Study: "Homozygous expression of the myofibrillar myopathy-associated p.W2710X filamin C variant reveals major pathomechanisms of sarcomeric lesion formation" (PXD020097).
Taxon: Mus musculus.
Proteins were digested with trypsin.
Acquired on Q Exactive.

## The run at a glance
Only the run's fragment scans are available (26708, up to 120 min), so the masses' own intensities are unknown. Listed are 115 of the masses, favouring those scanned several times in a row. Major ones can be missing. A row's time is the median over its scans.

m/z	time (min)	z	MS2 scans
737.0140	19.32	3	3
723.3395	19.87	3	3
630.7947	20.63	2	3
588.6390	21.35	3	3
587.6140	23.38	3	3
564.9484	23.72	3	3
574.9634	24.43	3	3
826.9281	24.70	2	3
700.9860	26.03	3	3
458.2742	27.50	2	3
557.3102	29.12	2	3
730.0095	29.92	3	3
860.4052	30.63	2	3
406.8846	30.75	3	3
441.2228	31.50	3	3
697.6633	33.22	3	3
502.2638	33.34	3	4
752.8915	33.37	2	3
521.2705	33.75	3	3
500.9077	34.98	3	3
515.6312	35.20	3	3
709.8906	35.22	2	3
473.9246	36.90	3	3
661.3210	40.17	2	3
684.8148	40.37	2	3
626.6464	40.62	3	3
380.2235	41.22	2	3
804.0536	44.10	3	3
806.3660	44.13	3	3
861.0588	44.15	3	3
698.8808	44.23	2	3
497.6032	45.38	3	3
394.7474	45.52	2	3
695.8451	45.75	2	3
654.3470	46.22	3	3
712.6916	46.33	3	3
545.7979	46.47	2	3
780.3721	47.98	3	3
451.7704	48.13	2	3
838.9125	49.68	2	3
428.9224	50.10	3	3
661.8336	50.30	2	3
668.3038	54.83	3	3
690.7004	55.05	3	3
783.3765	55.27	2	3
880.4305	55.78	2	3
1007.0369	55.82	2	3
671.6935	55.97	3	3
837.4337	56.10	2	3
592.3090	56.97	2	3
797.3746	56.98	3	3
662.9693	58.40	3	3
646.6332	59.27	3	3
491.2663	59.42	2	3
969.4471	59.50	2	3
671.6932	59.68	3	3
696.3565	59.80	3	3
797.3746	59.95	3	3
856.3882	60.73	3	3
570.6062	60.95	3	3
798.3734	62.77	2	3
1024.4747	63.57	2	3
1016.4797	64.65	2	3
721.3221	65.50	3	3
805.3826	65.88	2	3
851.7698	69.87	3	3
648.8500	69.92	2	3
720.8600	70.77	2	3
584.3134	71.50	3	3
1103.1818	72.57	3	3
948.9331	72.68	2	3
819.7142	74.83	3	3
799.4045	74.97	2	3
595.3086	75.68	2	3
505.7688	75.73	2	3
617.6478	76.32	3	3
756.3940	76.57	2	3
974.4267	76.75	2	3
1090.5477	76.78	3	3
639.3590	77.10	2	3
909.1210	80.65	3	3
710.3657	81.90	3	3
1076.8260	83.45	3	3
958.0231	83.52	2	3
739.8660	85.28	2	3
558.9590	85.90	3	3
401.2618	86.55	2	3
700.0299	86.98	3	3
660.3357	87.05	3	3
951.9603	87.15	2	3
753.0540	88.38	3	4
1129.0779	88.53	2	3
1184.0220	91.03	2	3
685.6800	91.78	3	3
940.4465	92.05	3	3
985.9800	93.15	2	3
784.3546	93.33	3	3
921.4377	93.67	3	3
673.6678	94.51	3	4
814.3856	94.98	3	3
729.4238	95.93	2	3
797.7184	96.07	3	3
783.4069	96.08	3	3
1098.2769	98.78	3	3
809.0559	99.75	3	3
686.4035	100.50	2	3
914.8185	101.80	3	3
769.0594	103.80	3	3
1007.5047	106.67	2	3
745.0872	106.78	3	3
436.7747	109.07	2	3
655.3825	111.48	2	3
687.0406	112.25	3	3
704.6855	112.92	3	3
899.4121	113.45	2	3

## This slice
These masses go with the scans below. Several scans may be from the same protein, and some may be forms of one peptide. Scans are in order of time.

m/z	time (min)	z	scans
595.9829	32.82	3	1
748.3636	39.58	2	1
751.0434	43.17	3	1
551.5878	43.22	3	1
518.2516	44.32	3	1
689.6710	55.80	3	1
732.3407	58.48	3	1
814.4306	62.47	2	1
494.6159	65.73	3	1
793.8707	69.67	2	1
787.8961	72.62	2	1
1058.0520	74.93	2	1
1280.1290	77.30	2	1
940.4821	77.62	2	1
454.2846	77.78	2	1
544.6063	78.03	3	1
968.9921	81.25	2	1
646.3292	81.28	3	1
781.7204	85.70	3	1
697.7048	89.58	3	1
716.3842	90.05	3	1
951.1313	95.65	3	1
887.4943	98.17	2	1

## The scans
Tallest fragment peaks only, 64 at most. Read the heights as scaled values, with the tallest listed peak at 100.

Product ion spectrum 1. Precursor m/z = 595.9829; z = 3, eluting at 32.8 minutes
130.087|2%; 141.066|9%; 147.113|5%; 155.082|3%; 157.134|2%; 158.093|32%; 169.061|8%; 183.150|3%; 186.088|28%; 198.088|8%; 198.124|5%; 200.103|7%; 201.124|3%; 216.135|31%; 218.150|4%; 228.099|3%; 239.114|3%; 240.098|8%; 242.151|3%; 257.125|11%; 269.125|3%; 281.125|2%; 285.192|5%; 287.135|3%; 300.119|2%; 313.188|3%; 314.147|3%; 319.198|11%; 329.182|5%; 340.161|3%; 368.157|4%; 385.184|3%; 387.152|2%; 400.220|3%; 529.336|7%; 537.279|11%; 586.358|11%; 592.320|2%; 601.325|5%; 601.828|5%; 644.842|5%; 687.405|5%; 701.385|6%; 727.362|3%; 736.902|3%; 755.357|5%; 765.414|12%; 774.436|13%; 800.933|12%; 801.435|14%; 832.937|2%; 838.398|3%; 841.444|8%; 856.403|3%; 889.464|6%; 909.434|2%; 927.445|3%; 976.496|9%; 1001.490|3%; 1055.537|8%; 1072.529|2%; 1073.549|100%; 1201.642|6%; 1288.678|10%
Likeliest peptide: NAAGAISKPSDSTGPITAK [0.99]
Fragment assignments: 130.087 y1-NH3, 147.113 y1, 155.082 internal GP, 158.093 a2, 169.061 b2-NH3, 186.088 b2, 198.124 internal SK-H2O, 200.103 internal AAG, 201.124 y2-NH3, 216.135 internal SK, 218.150 y2, 239.114 b3-H2O, 240.098 b3-NH3, 242.151 internal GAI, 257.125 b3, 300.119 internal PSD, 313.188 internal SKP, 314.147 b4, 319.198 y3, 329.182 internal GAIS, 368.157 b5-NH3, 385.184 b5, 387.152 internal PSDS, 400.220 internal SKPS, 529.336 y5, 537.279 y11^2+, 586.358 y6, 592.320 y12-H2O^2+, 601.325 y12^2+, 601.828 y12^2+ iso1, 644.842 y13^2+, 687.405 y7, 701.385 y14^2+, 736.902 y15^2+, 765.414 y16^2+, 774.436 y8, 800.933 y17^2+, 801.435 y17^2+ iso1, 889.464 y9, 976.496 y10, 1055.537 y11-H2O, 1073.549 y11, 1201.642 y12, 1288.678 y13

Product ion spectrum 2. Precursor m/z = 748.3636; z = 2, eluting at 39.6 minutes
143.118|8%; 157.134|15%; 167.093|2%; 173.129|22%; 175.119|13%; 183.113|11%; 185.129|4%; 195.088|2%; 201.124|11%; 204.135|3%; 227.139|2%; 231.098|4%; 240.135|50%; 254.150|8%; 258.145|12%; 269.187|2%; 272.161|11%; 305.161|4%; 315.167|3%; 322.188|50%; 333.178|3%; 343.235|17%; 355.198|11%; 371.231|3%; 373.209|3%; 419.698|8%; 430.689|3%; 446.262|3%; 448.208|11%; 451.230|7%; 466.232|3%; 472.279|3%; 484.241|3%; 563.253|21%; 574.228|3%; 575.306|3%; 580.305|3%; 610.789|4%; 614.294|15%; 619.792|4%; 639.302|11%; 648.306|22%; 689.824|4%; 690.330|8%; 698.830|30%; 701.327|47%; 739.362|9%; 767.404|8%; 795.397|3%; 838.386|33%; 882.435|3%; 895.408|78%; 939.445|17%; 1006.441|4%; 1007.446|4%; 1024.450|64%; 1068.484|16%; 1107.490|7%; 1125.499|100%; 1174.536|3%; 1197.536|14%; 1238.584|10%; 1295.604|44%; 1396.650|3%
Likeliest peptide: VTGLTEGHSYEFR [0.99]
Fragment assignments: 167.093 internal GH-CO, 173.129 a2, 175.119 y1, 183.113 b2-H2O, 195.088 internal GH, 201.124 b2, 231.098 internal TE, 240.135 b3-H2O, 254.150 internal TGL-H2O, 258.145 b3, 272.161 internal TGL, 305.161 y2-NH3, 322.188 y2, 343.235 a4, 371.231 b4, 373.209 internal TGLT, 419.698 y6^2+, 448.208 y7^2+, 451.230 y3, 472.279 b5, 563.253 y9^2+, 610.789 y10-H2O^2+, 614.294 y4, 619.792 y10^2+, 639.302 y11-H2O^2+, 648.306 y11^2+, 689.824 y12-H2O^2+, 698.830 y12^2+, 701.327 y5, 739.362 parent-H2O^2+, 767.404 a8, 795.397 b8, 838.386 y6, 882.435 b9, 895.408 y7, 1006.441 y8-H2O, 1007.446 y8-H2O iso1, 1024.450 y8, 1107.490 y9-H2O, 1125.499 y9, 1174.536 b11, 1238.584 y10, 1295.604 y11, 1396.650 y12

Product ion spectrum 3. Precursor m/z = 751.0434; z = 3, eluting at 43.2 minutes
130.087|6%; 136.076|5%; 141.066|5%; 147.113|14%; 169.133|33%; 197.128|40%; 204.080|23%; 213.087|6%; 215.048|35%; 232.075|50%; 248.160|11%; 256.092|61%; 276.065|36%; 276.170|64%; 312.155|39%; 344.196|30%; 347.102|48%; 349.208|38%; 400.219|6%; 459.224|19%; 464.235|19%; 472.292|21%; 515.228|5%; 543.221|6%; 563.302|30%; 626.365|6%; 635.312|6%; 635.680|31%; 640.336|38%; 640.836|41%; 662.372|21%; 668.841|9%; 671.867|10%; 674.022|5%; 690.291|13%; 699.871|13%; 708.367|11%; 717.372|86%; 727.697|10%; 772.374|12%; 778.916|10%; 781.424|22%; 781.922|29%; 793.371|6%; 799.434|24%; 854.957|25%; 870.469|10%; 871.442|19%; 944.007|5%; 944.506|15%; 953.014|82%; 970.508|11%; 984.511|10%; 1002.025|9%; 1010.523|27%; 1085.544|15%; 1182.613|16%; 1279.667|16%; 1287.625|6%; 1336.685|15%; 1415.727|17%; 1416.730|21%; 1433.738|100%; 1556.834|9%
Likeliest peptide: AC[+57.0215]DPVFKPGPPTNAHVVDTTK [0.99]
Fragment assignments: 130.087 y1-NH3, 147.113 y1, 169.133 internal PV-CO, 197.128 internal PV, 204.080 a2, 213.087 internal DP, 232.075 b2, 248.160 y2, 276.065 internal C[+57.0215]D, 276.170 internal FK, 312.155 internal DPV, 344.196 internal PVF, 347.102 b3, 349.208 y3, 400.219 y7^2+, 459.224 internal DPVF, 464.235 y4, 472.292 internal PVFK, 515.228 a5, 543.221 b5, 563.302 y5, 626.365 internal PVFKPG, 635.680 y18^3+, 640.336 y12^2+, 640.836 y12^2+ iso1, 662.372 y6, 668.841 y13^2+, 674.022 y19^3+, 690.291 b6, 708.367 y14-H2O^2+, 717.372 y14^2+, 781.424 y15^2+, 781.922 y15^2+ iso1, 799.434 y7, 854.957 y16^2+, 870.469 y8, 944.007 y18-H2O^2+, 944.506 y18-NH3^2+, 953.014 y18^2+, 984.511 y9, 1002.025 y19-NH3^2+, 1010.523 y19^2+, 1182.613 y11, 1279.667 y12, 1336.685 y13, 1415.727 y14-H2O, 1416.730 y14-H2O iso1, 1433.738 y14

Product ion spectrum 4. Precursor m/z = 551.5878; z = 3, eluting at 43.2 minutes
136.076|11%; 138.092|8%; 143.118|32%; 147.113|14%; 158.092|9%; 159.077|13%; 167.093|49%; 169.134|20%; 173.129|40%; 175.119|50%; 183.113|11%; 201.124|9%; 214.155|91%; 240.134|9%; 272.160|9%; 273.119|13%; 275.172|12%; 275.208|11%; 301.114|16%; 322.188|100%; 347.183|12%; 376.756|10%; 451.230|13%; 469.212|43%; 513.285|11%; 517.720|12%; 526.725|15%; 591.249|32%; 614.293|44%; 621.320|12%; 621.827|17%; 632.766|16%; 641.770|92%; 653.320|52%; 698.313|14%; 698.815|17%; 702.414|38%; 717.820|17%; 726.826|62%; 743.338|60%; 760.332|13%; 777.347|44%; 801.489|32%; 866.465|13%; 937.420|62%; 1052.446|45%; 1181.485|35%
Likeliest peptide: VTGLTEDH[+57.0215]EYEFR [0.90]
Fragment assignments: 136.076 immonium Y, 158.092 y1-NH3, 159.077 internal TG, 173.129 a2, 175.119 y1, 183.113 b2-H2O, 201.124 b2, 240.134 b3-H2O, 272.160 internal TGL, 322.188 y2, 451.230 y3, 469.212 y6^2+, 517.720 y7-H2O^2+, 526.725 y7^2+, 591.249 y8^2+, 614.293 y4, 632.766 y9-H2O^2+, 641.770 y9^2+, 698.313 y10^2+, 698.815 y10^2+ iso1, 717.820 y11-H2O^2+, 726.826 y11^2+, 743.338 y5, 777.347 y12^2+, 937.420 y6, 1052.446 y7, 1181.485 y8

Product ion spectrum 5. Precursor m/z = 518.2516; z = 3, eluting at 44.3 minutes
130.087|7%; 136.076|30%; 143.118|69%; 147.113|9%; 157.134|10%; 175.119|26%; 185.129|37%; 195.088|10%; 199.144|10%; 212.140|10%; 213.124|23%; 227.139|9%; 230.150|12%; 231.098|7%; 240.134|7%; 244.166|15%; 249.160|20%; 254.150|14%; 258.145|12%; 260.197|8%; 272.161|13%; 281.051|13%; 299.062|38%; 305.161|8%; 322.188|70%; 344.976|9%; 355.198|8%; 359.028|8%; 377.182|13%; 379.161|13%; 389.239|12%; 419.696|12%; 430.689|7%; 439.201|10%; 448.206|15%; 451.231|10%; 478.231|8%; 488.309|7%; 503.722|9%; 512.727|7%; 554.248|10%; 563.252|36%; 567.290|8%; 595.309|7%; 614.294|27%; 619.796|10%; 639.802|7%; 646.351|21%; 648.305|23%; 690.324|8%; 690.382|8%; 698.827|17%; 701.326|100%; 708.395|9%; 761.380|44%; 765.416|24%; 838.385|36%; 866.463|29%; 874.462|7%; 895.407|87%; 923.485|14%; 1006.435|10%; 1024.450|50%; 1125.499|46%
Likeliest peptide: unassigned

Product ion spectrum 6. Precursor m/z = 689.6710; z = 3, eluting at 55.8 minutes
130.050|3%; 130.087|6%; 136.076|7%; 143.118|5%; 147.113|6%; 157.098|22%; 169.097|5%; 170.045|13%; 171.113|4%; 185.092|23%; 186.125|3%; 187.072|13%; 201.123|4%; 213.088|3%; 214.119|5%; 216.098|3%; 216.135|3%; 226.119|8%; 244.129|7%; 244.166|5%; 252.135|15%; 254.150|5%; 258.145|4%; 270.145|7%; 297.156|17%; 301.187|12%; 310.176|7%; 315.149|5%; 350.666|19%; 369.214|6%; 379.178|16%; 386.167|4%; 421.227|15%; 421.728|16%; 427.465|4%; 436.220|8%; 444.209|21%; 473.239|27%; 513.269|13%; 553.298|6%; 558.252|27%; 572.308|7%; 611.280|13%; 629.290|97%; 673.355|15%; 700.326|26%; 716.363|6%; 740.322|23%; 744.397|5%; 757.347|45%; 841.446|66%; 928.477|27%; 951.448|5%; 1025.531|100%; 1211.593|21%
Likeliest peptide: [+57.0215]-VSAENAAGVGEPSPATVYYK [0.90]
Fragment assignments: 130.087 y1-NH3, 136.076 immonium Y, 147.113 y1, 157.098 b1, 169.097 internal PA, 185.092 internal PS, 187.072 internal GE, 201.123 internal TV, 214.119 internal GVG, 216.135 a2, 226.119 b2-H2O, 244.129 b2, 252.135 internal PAT-H2O, 270.145 internal PAT, 297.156 b3-H2O, 310.176 y2, 369.214 internal PATV, 386.167 internal AENA, 421.227 y7^2+, 421.728 y7^2+ iso1, 444.209 b4, 473.239 y3, 513.269 y9^2+, 553.298 internal PSPATV, 558.252 b5, 572.308 y4, 611.280 b6-H2O, 629.290 b6, 673.355 y5, 700.326 b7, 740.322 b8-NH3, 744.397 y6, 757.347 b8, 841.446 y7, 928.477 y8, 1025.531 y9, 1211.593 y11

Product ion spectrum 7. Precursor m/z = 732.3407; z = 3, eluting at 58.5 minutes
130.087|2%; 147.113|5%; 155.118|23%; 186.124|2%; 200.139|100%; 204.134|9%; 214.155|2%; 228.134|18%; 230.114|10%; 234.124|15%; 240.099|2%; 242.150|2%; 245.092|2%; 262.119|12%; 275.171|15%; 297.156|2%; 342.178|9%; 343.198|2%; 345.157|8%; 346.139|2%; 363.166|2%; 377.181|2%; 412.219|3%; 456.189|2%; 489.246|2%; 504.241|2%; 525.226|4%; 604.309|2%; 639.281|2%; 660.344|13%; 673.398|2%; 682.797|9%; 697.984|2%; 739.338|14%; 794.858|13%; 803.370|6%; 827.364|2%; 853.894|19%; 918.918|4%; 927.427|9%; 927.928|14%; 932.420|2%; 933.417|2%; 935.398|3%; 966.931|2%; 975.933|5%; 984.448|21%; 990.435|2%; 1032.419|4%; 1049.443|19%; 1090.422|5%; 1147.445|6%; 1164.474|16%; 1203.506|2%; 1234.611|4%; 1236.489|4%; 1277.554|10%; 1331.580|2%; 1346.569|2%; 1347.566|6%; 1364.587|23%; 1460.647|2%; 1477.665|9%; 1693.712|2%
Likeliest peptide: [+57.0215]-GINFTQLSIDNC[+57.0215]DRNDAGK [0.70]
Fragment assignments: 130.087 y1-NH3, 147.113 y1, 186.124 y2-H2O, 200.139 a2, 204.134 y2, 214.155 internal QL-CO, 228.134 b2, 230.114 internal TQ, 234.124 internal NF-CO, 242.150 internal QL, 262.119 internal NF, 275.171 y3, 342.178 b3, 343.198 internal TQL, 345.157 internal NFT-H2O, 363.166 internal NFT, 377.181 internal FTQ, 489.246 b4, 504.241 y5, 525.226 y9^2+, 639.281 y11^2+, 660.344 y6, 682.797 y12^2+, 739.338 y13^2+, 794.858 y14-NH3^2+, 803.370 y14^2+, 853.894 y15^2+, 918.918 y16-NH3^2+, 927.427 y16^2+, 927.928 y16^2+ iso1, 935.398 y8, 975.933 y17-NH3^2+, 984.448 y17^2+, 1032.419 y9-NH3, 1049.443 y9, 1147.445 y10-NH3, 1164.474 y10, 1277.554 y11, 1346.569 y12-H2O, 1347.566 y12-NH3, 1364.587 y12, 1460.647 y13-NH3, 1477.665 y13

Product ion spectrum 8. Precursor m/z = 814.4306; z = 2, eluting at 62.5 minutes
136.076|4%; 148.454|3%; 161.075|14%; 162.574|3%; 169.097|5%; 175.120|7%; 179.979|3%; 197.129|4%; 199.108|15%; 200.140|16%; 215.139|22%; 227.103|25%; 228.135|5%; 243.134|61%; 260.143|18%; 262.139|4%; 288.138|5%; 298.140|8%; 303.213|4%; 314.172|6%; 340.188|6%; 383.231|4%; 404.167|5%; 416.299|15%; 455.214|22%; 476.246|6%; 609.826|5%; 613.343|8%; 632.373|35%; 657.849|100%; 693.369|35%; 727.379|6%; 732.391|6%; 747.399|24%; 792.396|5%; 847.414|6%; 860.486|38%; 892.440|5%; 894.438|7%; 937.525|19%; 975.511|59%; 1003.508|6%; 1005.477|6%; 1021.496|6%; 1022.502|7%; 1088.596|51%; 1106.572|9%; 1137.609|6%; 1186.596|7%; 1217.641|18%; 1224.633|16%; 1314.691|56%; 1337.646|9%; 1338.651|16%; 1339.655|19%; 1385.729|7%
Likeliest peptide: LEAPELDLDSELRK [0.99]
Fragment assignments: 169.097 internal AP, 199.108 internal PE-CO, 215.139 a2, 227.103 internal PE, 243.134 b2, 298.140 internal EAP, 303.213 y2, 314.172 b3, 340.188 internal PEL, 416.299 y3, 455.214 internal PELD, 632.373 y5, 657.849 y11^2+, 693.369 y12^2+, 747.399 y6, 860.486 y7, 975.511 y8, 1088.596 y9, 1217.641 y10, 1314.691 y11, 1385.729 y12

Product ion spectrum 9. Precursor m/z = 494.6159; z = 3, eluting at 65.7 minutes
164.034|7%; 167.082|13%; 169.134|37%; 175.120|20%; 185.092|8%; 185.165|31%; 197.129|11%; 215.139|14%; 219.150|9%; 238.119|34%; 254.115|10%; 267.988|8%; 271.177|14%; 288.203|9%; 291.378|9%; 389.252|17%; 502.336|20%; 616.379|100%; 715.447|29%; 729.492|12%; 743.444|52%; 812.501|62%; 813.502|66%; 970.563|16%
Likeliest peptide: VLDSPSAPVNLTIR [0.99]
Fragment assignments: 167.082 internal SP-H2O, 169.134 internal PV-CO, 175.120 y1, 185.092 internal SP, 185.165 a2, 197.129 internal PV, 215.139 internal LT, 271.177 y2-NH3, 288.203 y2, 389.252 y3, 502.336 y4, 616.379 y5, 715.447 y6, 812.501 y7, 970.563 y9

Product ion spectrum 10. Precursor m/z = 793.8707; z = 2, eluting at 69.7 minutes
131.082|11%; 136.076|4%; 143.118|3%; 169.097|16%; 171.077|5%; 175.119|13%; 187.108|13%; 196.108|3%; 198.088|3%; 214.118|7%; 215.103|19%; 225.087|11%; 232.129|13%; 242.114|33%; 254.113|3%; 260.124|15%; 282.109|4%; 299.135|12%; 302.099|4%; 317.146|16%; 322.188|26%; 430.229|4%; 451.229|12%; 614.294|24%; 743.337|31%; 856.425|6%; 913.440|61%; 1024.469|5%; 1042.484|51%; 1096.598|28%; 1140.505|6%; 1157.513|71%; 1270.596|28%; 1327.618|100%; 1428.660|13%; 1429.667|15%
Likeliest peptide: [+57.0215]-TTGLDEGLEYEFR [0.75]
Fragment assignments: 131.082 a1, 136.076 immonium Y, 175.119 y1, 232.129 a2, 242.114 b2-H2O, 260.124 b2, 299.135 b3-H2O, 302.099 internal DEG, 317.146 b3, 322.188 y2, 430.229 b4, 451.229 y3, 614.294 y4, 743.337 y5, 856.425 y6, 913.440 y7, 1024.469 y8-H2O, 1042.484 y8, 1157.513 y9, 1270.596 y10, 1327.618 y11, 1428.660 y12, 1429.667 y12 iso1

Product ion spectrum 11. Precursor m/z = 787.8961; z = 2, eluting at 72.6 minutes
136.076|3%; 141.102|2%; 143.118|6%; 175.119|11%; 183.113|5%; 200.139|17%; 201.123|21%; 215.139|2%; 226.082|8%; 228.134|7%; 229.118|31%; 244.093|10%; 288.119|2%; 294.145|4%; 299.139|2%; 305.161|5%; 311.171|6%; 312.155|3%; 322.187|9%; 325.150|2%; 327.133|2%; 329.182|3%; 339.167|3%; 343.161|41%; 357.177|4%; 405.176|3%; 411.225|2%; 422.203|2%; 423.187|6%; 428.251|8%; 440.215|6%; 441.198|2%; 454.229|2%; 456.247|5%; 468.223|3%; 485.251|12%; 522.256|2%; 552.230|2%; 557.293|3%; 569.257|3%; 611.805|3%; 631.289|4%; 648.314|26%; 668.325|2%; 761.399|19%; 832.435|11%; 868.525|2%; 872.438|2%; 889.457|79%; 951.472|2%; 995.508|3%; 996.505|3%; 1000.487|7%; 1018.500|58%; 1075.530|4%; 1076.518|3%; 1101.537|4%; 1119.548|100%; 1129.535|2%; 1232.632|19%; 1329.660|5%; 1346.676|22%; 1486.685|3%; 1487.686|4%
Likeliest peptide: VENLTEGAIYYFR [0.99]
Fragment assignments: 136.076 immonium Y, 175.119 y1, 200.139 internal NL-CO, 201.123 a2, 215.139 internal LT, 226.082 internal EN-H2O, 228.134 internal NL, 229.118 b2, 244.093 internal EN, 288.119 internal TEG, 299.139 internal YY-CO, 305.161 y2-NH3, 311.171 internal NLT-H2O, 322.187 y2, 325.150 b3-H2O, 327.133 internal YY, 329.182 internal NLT, 339.167 internal ENL-H2O, 343.161 b3, 357.177 internal ENL, 428.251 a4, 440.215 internal IYY, 456.247 b4, 468.223 y3-NH3, 485.251 y3, 557.293 b5, 631.289 y4-NH3, 648.314 y4, 668.325 b6-H2O, 761.399 y5, 832.435 y6, 872.438 y7-NH3, 889.457 y7, 1000.487 y8-H2O, 1018.500 y8, 1101.537 y9-H2O, 1119.548 y9, 1232.632 y10, 1329.660 y11-NH3, 1346.676 y11

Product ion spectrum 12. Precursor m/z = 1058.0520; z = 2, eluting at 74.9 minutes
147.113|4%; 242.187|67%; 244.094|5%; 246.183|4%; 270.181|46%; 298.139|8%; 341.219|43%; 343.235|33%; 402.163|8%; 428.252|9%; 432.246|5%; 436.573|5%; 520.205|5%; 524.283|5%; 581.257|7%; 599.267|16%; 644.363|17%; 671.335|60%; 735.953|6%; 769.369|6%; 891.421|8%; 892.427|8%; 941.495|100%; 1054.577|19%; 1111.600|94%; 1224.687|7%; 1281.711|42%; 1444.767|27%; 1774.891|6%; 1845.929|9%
Likeliest peptide: [+57.0215]-VLASNEYGIGLPAETAEPVK [0.75]
Fragment assignments: 147.113 y1, 242.187 a2, 244.094 internal NE, 246.183 y2, 270.181 b2, 298.139 internal PAE, 341.219 b3, 343.235 y3, 402.163 internal ASNE, 428.252 b4, 524.283 b5-H2O, 599.267 internal PAETAE, 644.363 y6, 671.335 b6, 891.421 b8, 892.427 b8 iso1, 941.495 y9, 1054.577 y10, 1111.600 y11, 1224.687 y12, 1281.711 y13, 1444.767 y14, 1774.891 y17, 1845.929 y18

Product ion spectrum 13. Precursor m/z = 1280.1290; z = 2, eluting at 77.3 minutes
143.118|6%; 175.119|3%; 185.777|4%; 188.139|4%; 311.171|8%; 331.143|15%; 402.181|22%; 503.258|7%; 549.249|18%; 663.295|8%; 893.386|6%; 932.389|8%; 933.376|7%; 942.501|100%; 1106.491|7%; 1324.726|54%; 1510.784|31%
Likeliest peptide: [+57.0215]-IC[+57.0215]AFNTEGVGEPATIPGSVVAQER [0.40]
Fragment assignments: 143.118 a1, 175.119 y1, 331.143 b2, 402.181 b3, 503.258 y4, 549.249 b4, 663.295 b5, 893.386 b7, 932.389 b8-H2O, 933.376 b8-NH3, 942.501 y9, 1106.491 b10, 1324.726 y13, 1510.784 y15

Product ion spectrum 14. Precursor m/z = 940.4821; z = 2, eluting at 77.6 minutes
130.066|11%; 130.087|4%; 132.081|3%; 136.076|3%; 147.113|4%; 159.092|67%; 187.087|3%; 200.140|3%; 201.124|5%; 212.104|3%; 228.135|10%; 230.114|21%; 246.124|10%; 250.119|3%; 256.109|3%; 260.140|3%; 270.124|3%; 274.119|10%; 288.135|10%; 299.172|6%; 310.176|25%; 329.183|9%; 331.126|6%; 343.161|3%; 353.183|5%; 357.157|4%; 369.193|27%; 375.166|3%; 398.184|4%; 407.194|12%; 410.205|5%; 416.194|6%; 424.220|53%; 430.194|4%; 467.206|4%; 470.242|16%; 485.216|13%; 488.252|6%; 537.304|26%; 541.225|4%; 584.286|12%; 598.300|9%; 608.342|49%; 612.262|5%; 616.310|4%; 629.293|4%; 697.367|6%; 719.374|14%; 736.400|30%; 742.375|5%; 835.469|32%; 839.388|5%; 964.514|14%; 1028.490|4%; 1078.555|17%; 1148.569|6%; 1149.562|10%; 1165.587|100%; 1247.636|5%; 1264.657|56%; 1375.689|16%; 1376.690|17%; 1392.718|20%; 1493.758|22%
Likeliest peptide: LSWTQVSNEVQALNYK [0.99]
Fragment assignments: 130.087 y1-NH3, 136.076 immonium Y, 147.113 y1, 159.092 immonium W, 200.140 internal QV-CO, 201.124 b2, 212.104 internal TQ-H2O, 228.135 internal QV, 230.114 internal TQ, 246.124 internal SW-CO, 256.109 internal SW-H2O, 260.140 internal WT-CO, 270.124 internal WT-H2O, 274.119 internal SW, 288.135 internal WT, 299.172 internal VQA, 310.176 y2, 329.183 internal TQV, 331.126 internal SNE, 343.161 internal NEV, 357.157 internal SWT-H2O, 369.193 b3-H2O, 375.166 internal SWT, 398.184 internal WTQ-H2O, 407.194 y3-NH3, 416.194 internal WTQ, 424.220 y3, 430.194 internal VSNE, 470.242 b4-H2O, 488.252 b4, 537.304 y4, 598.300 b5-H2O, 608.342 y5, 616.310 b5, 697.367 b6-H2O, 719.374 y6-NH3, 736.400 y6, 835.469 y7, 964.514 y8, 1078.555 y9, 1148.569 y10-NH3, 1165.587 y10, 1247.636 y11-NH3, 1264.657 y11, 1375.689 y12-NH3, 1376.690 y12-NH3 iso1, 1392.718 y12, 1493.758 y13

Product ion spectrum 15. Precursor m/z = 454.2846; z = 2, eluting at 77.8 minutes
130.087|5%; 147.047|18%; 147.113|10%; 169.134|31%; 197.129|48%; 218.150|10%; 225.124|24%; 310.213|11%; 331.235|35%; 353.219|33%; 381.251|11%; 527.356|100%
Likeliest peptide: [-17.0265]-QLGVPVIAK [0.99]
Fragment assignments: 130.087 y1-NH3, 147.113 y1, 197.129 a2, 218.150 y2, 225.124 b2, 310.213 internal PVI, 331.235 y3, 353.219 internal GVPV, 381.251 internal PVIA, 527.356 y5

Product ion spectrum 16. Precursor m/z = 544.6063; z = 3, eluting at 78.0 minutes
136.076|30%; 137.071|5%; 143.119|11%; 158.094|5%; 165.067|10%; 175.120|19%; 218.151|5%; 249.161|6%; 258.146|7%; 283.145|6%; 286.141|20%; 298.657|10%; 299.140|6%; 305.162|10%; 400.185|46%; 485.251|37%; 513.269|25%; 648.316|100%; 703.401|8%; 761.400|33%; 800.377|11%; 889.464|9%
Relative to scan 11, the neutral mass is about 57.02 Da heavier. The peaks in common include scan 11's y1, y3, y4, y5 and y7. Moved by the same mass: scan 11's b2 to 286.141, b3 to 400.185, b4 to 513.269.
Likeliest peptide: [+57.0215]-VENLTEGAIYYFR [0.75]
Fragment assignments: 136.076 immonium Y, 158.094 y1-NH3, 175.120 y1, 258.146 a2, 286.141 b2, 305.162 y2-NH3, 400.185 b3, 485.251 y3, 513.269 b4, 648.316 y4, 761.400 y5, 800.377 b7, 889.464 y7

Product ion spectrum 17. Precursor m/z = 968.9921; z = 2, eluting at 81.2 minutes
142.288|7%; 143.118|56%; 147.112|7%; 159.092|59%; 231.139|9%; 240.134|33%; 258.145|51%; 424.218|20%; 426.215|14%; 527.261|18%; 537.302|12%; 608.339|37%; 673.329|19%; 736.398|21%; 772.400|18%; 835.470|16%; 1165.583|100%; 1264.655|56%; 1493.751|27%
Compared with scan 14, this peptide measures about 57.02 Da heavier. Shared peaks include that scan's y3, y4, y5, y6, y7, y10, y11 and y13. Moved by the same mass: scan 14's b2 to 258.145, b5 to 673.329.
Likeliest peptide: [+57.0215]-LSWTQVSNEVQALNYK [0.65]
Fragment assignments: 143.118 a1, 147.112 y1, 159.092 immonium W, 240.134 b2-H2O, 258.145 b2, 424.218 y3, 426.215 b3-H2O, 527.261 b4-H2O, 537.302 y4, 608.339 y5, 673.329 b5, 736.398 y6, 772.400 b6, 835.470 y7, 1165.583 y10, 1264.655 y11, 1493.751 y13

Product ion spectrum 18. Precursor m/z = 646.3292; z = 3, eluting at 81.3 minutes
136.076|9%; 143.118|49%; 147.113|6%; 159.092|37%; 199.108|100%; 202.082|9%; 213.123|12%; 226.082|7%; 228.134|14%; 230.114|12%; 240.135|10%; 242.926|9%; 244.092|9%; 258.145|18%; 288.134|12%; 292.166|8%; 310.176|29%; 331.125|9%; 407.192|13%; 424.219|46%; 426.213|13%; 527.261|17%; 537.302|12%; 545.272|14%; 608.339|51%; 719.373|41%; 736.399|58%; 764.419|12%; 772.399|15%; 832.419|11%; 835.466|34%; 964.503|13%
Compared with scan 14, the neutral mass is about 57.02 Da heavier. Shared peaks include scan 14's y1, y2, y3, y4, y5, y6, y7 and y8. Moved by the same mass: that scan's b2 to 258.145, b4 to 545.272.
Likeliest peptide: [+57.0215]-LSWTQVSNEVQALNYK [0.75]
Fragment assignments: 136.076 immonium Y, 143.118 a1, 147.113 y1, 159.092 immonium W, 202.082 internal SN, 226.082 internal NE-H2O, 228.134 internal QV, 230.114 internal TQ, 240.135 b2-H2O, 244.092 internal NE, 258.145 b2, 288.134 internal WT, 292.166 y2-H2O, 310.176 y2, 331.125 internal SNE, 407.192 y3-NH3, 424.219 y3, 426.213 b3-H2O, 527.261 b4-H2O, 537.302 y4, 545.272 b4, 608.339 y5, 719.373 y6-NH3, 736.399 y6, 772.399 b6, 835.466 y7, 964.503 y8

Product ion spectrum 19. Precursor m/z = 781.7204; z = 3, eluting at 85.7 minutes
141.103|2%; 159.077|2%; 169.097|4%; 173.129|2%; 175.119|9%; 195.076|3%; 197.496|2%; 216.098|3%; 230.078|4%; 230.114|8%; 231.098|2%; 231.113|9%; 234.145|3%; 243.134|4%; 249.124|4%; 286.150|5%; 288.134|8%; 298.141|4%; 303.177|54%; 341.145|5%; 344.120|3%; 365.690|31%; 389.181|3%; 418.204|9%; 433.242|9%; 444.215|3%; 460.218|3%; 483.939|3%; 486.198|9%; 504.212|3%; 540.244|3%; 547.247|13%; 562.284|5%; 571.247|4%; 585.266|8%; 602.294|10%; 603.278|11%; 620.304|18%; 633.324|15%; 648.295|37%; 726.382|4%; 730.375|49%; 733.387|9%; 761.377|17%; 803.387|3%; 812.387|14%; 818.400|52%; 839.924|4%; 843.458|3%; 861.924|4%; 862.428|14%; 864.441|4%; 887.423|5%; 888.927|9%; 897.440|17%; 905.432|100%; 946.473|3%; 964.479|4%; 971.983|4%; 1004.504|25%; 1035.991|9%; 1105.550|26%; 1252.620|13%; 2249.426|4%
Likeliest peptide: ASFTNVIETQFTVSGLTEDQR [0.99]
Fragment assignments: 159.077 b2, 175.119 y1, 216.098 internal TN, 230.114 internal TQ, 231.098 internal ET, 231.113 internal FT-H2O, 243.134 internal IE, 249.124 internal FT, 286.150 y2-NH3, 288.134 b3-H2O, 303.177 y2, 389.181 b4-H2O, 418.204 y3, 444.215 y8-H2O^2+, 504.212 b5-NH3, 547.247 y4, 602.294 b6-H2O, 603.278 b6-NH3, 620.304 b6, 648.295 y5, 733.387 b7, 761.377 y6, 818.400 y7, 862.428 b8, 887.423 y8-H2O, 905.432 y8, 1004.504 y9, 1105.550 y10, 1252.620 y11

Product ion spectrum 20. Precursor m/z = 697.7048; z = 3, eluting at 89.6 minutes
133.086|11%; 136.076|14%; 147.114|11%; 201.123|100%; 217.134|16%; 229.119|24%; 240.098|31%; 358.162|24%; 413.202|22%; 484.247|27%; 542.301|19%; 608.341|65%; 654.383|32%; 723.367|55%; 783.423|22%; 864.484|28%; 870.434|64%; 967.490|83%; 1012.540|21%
Likeliest peptide: DIEIKPSVELPFN[+0.9840]TFNVK [0.85]; or DIEIKPSVELPFNTFN[+0.9840]VK [0.05]
Too few site-determining ions to place the modification firmly.
Fragment assignments (best match): 147.114 y1, 201.123 a2, 229.119 b2, 358.162 b3, 413.202 internal PSVE, 484.247 y8^2+, 608.341 y5, 723.367 y6, 783.423 b7, 864.484 b8-H2O, 870.434 y7, 967.490 y8

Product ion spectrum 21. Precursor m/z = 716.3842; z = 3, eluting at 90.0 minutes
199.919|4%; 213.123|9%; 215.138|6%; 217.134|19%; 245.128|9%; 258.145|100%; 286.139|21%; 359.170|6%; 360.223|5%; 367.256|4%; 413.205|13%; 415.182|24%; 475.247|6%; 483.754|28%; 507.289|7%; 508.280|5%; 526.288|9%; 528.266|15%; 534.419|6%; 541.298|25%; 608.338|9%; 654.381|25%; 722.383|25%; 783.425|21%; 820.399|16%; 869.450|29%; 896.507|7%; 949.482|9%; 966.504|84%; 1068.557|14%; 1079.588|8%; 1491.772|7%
Likeliest peptide: [+57.0215]-DIEIKPSVELPFNTFNVK [0.70]
Fragment assignments: 217.134 internal PF-CO, 245.128 internal PF, 258.145 a2, 286.139 b2, 359.170 internal PFN, 360.223 y3, 413.205 internal PSVE, 415.182 b3, 483.754 y8^2+, 507.289 y4, 526.288 internal PSVEL, 528.266 b4, 608.338 y5, 722.383 y6, 869.450 y7, 949.482 y8-NH3, 966.504 y8, 1068.557 b9, 1079.588 y9, 1491.772 y13

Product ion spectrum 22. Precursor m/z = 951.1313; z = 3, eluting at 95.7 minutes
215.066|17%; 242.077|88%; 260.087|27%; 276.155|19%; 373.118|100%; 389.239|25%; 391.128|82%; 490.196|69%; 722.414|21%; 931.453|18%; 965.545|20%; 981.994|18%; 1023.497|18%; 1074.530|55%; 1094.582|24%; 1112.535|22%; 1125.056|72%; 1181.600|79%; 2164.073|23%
Likeliest peptide: [+57.0215]-DSMVLTWTRPVDDGGAEIEGYILEK [0.40]
Fragment assignments: 242.077 b2-H2O, 260.087 b2, 276.155 y2, 373.118 b3-H2O, 389.239 y3, 391.128 b3, 490.196 b4, 722.414 y6, 1074.530 y19^2+, 1125.056 y20^2+, 1181.600 y21^2+

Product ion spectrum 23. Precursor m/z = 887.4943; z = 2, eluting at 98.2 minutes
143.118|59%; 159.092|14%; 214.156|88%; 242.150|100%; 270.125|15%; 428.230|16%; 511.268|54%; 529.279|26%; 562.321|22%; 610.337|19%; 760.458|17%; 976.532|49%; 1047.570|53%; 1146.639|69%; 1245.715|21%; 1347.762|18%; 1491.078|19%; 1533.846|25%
Likeliest peptide: [+57.0215]-LAWTVVASEVVTNSLK [0.70]
Fragment assignments: 143.118 a1, 159.092 immonium W, 214.156 a2, 242.150 b2, 428.230 b3, 511.268 b4-H2O, 529.279 b4, 562.321 y5, 610.337 b5-H2O, 760.458 y7, 976.532 y9, 1047.570 y10, 1146.639 y11, 1245.715 y12

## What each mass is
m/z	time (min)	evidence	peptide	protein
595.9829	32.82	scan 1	NAAGAISKPSDSTGPITAK	Ttn
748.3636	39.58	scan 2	VTGLTEGHSYEFR	Ttn
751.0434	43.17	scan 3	AC[+57.0215]DPVFKPGPPTNAHVVDTTK	Ttn
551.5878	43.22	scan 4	VTGLTEDH[+57.0215]EYEFR	Ttn
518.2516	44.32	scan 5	unlabelled	-
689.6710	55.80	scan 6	[+57.0215]-VSAENAAGVGEPSPATVYYK	Ttn
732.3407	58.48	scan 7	[+57.0215]-GINFTQLSIDNC[+57.0215]DRNDAGK (uncertain)	Ttn, if the peptide is right
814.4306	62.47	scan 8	LEAPELDLDSELRK	Ttn
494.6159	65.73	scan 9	VLDSPSAPVNLTIR	Ttn
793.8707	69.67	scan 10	[+57.0215]-TTGLDEGLEYEFR (uncertain)	Ttn, if the peptide is right
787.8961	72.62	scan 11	VENLTEGAIYYFR	Ttn
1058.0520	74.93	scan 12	[+57.0215]-VLASNEYGIGLPAETAEPVK (uncertain)	Ttn, if the peptide is right
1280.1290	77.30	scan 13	[+57.0215]-IC[+57.0215]AFNTEGVGEPATIPGSVVAQER (only a guess)	Ttn, if the peptide is right
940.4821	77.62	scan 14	LSWTQVSNEVQALNYK	Ttn
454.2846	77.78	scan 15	[-17.0265]-QLGVPVIAK	Ttn
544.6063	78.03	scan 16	[+57.0215]-VENLTEGAIYYFR (uncertain)	Ttn, if the peptide is right
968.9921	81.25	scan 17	[+57.0215]-LSWTQVSNEVQALNYK (uncertain)	Ttn, if the peptide is right
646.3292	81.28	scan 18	[+57.0215]-LSWTQVSNEVQALNYK (uncertain)	Ttn, if the peptide is right
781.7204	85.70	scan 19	ASFTNVIETQFTVSGLTEDQR	Ttn
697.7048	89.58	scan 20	DIEIKPSVELPFN[+0.9840]TFNVK (site uncertain)	Ttn
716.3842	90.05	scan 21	[+57.0215]-DIEIKPSVELPFNTFNVK (uncertain)	Ttn, if the peptide is right
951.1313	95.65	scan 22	[+57.0215]-DSMVLTWTRPVDDGGAEIEGYILEK (only a guess)	Ttn, if the peptide is right
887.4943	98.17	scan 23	[+57.0215]-LAWTVVASEVVTNSLK (uncertain)	Ttn, if the peptide is right

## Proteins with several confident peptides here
- Scans 1, 2, 3, 4, 6, 8, 9, 11, 14, 15, 19 and 20: 12 peptides of Titin (Ttn, A2ASS6). These scans cover residues 25359-25379, 25388-25406, 25669-25722, 25808-25821, 25965-25977, 26636-26651, 26752-26764, 26984-26997 and 27170-27196 of its 35213 residues. Scans 7, 10, 12, 13, 16, 17, 18, 21, 22 and 23 may belong here too.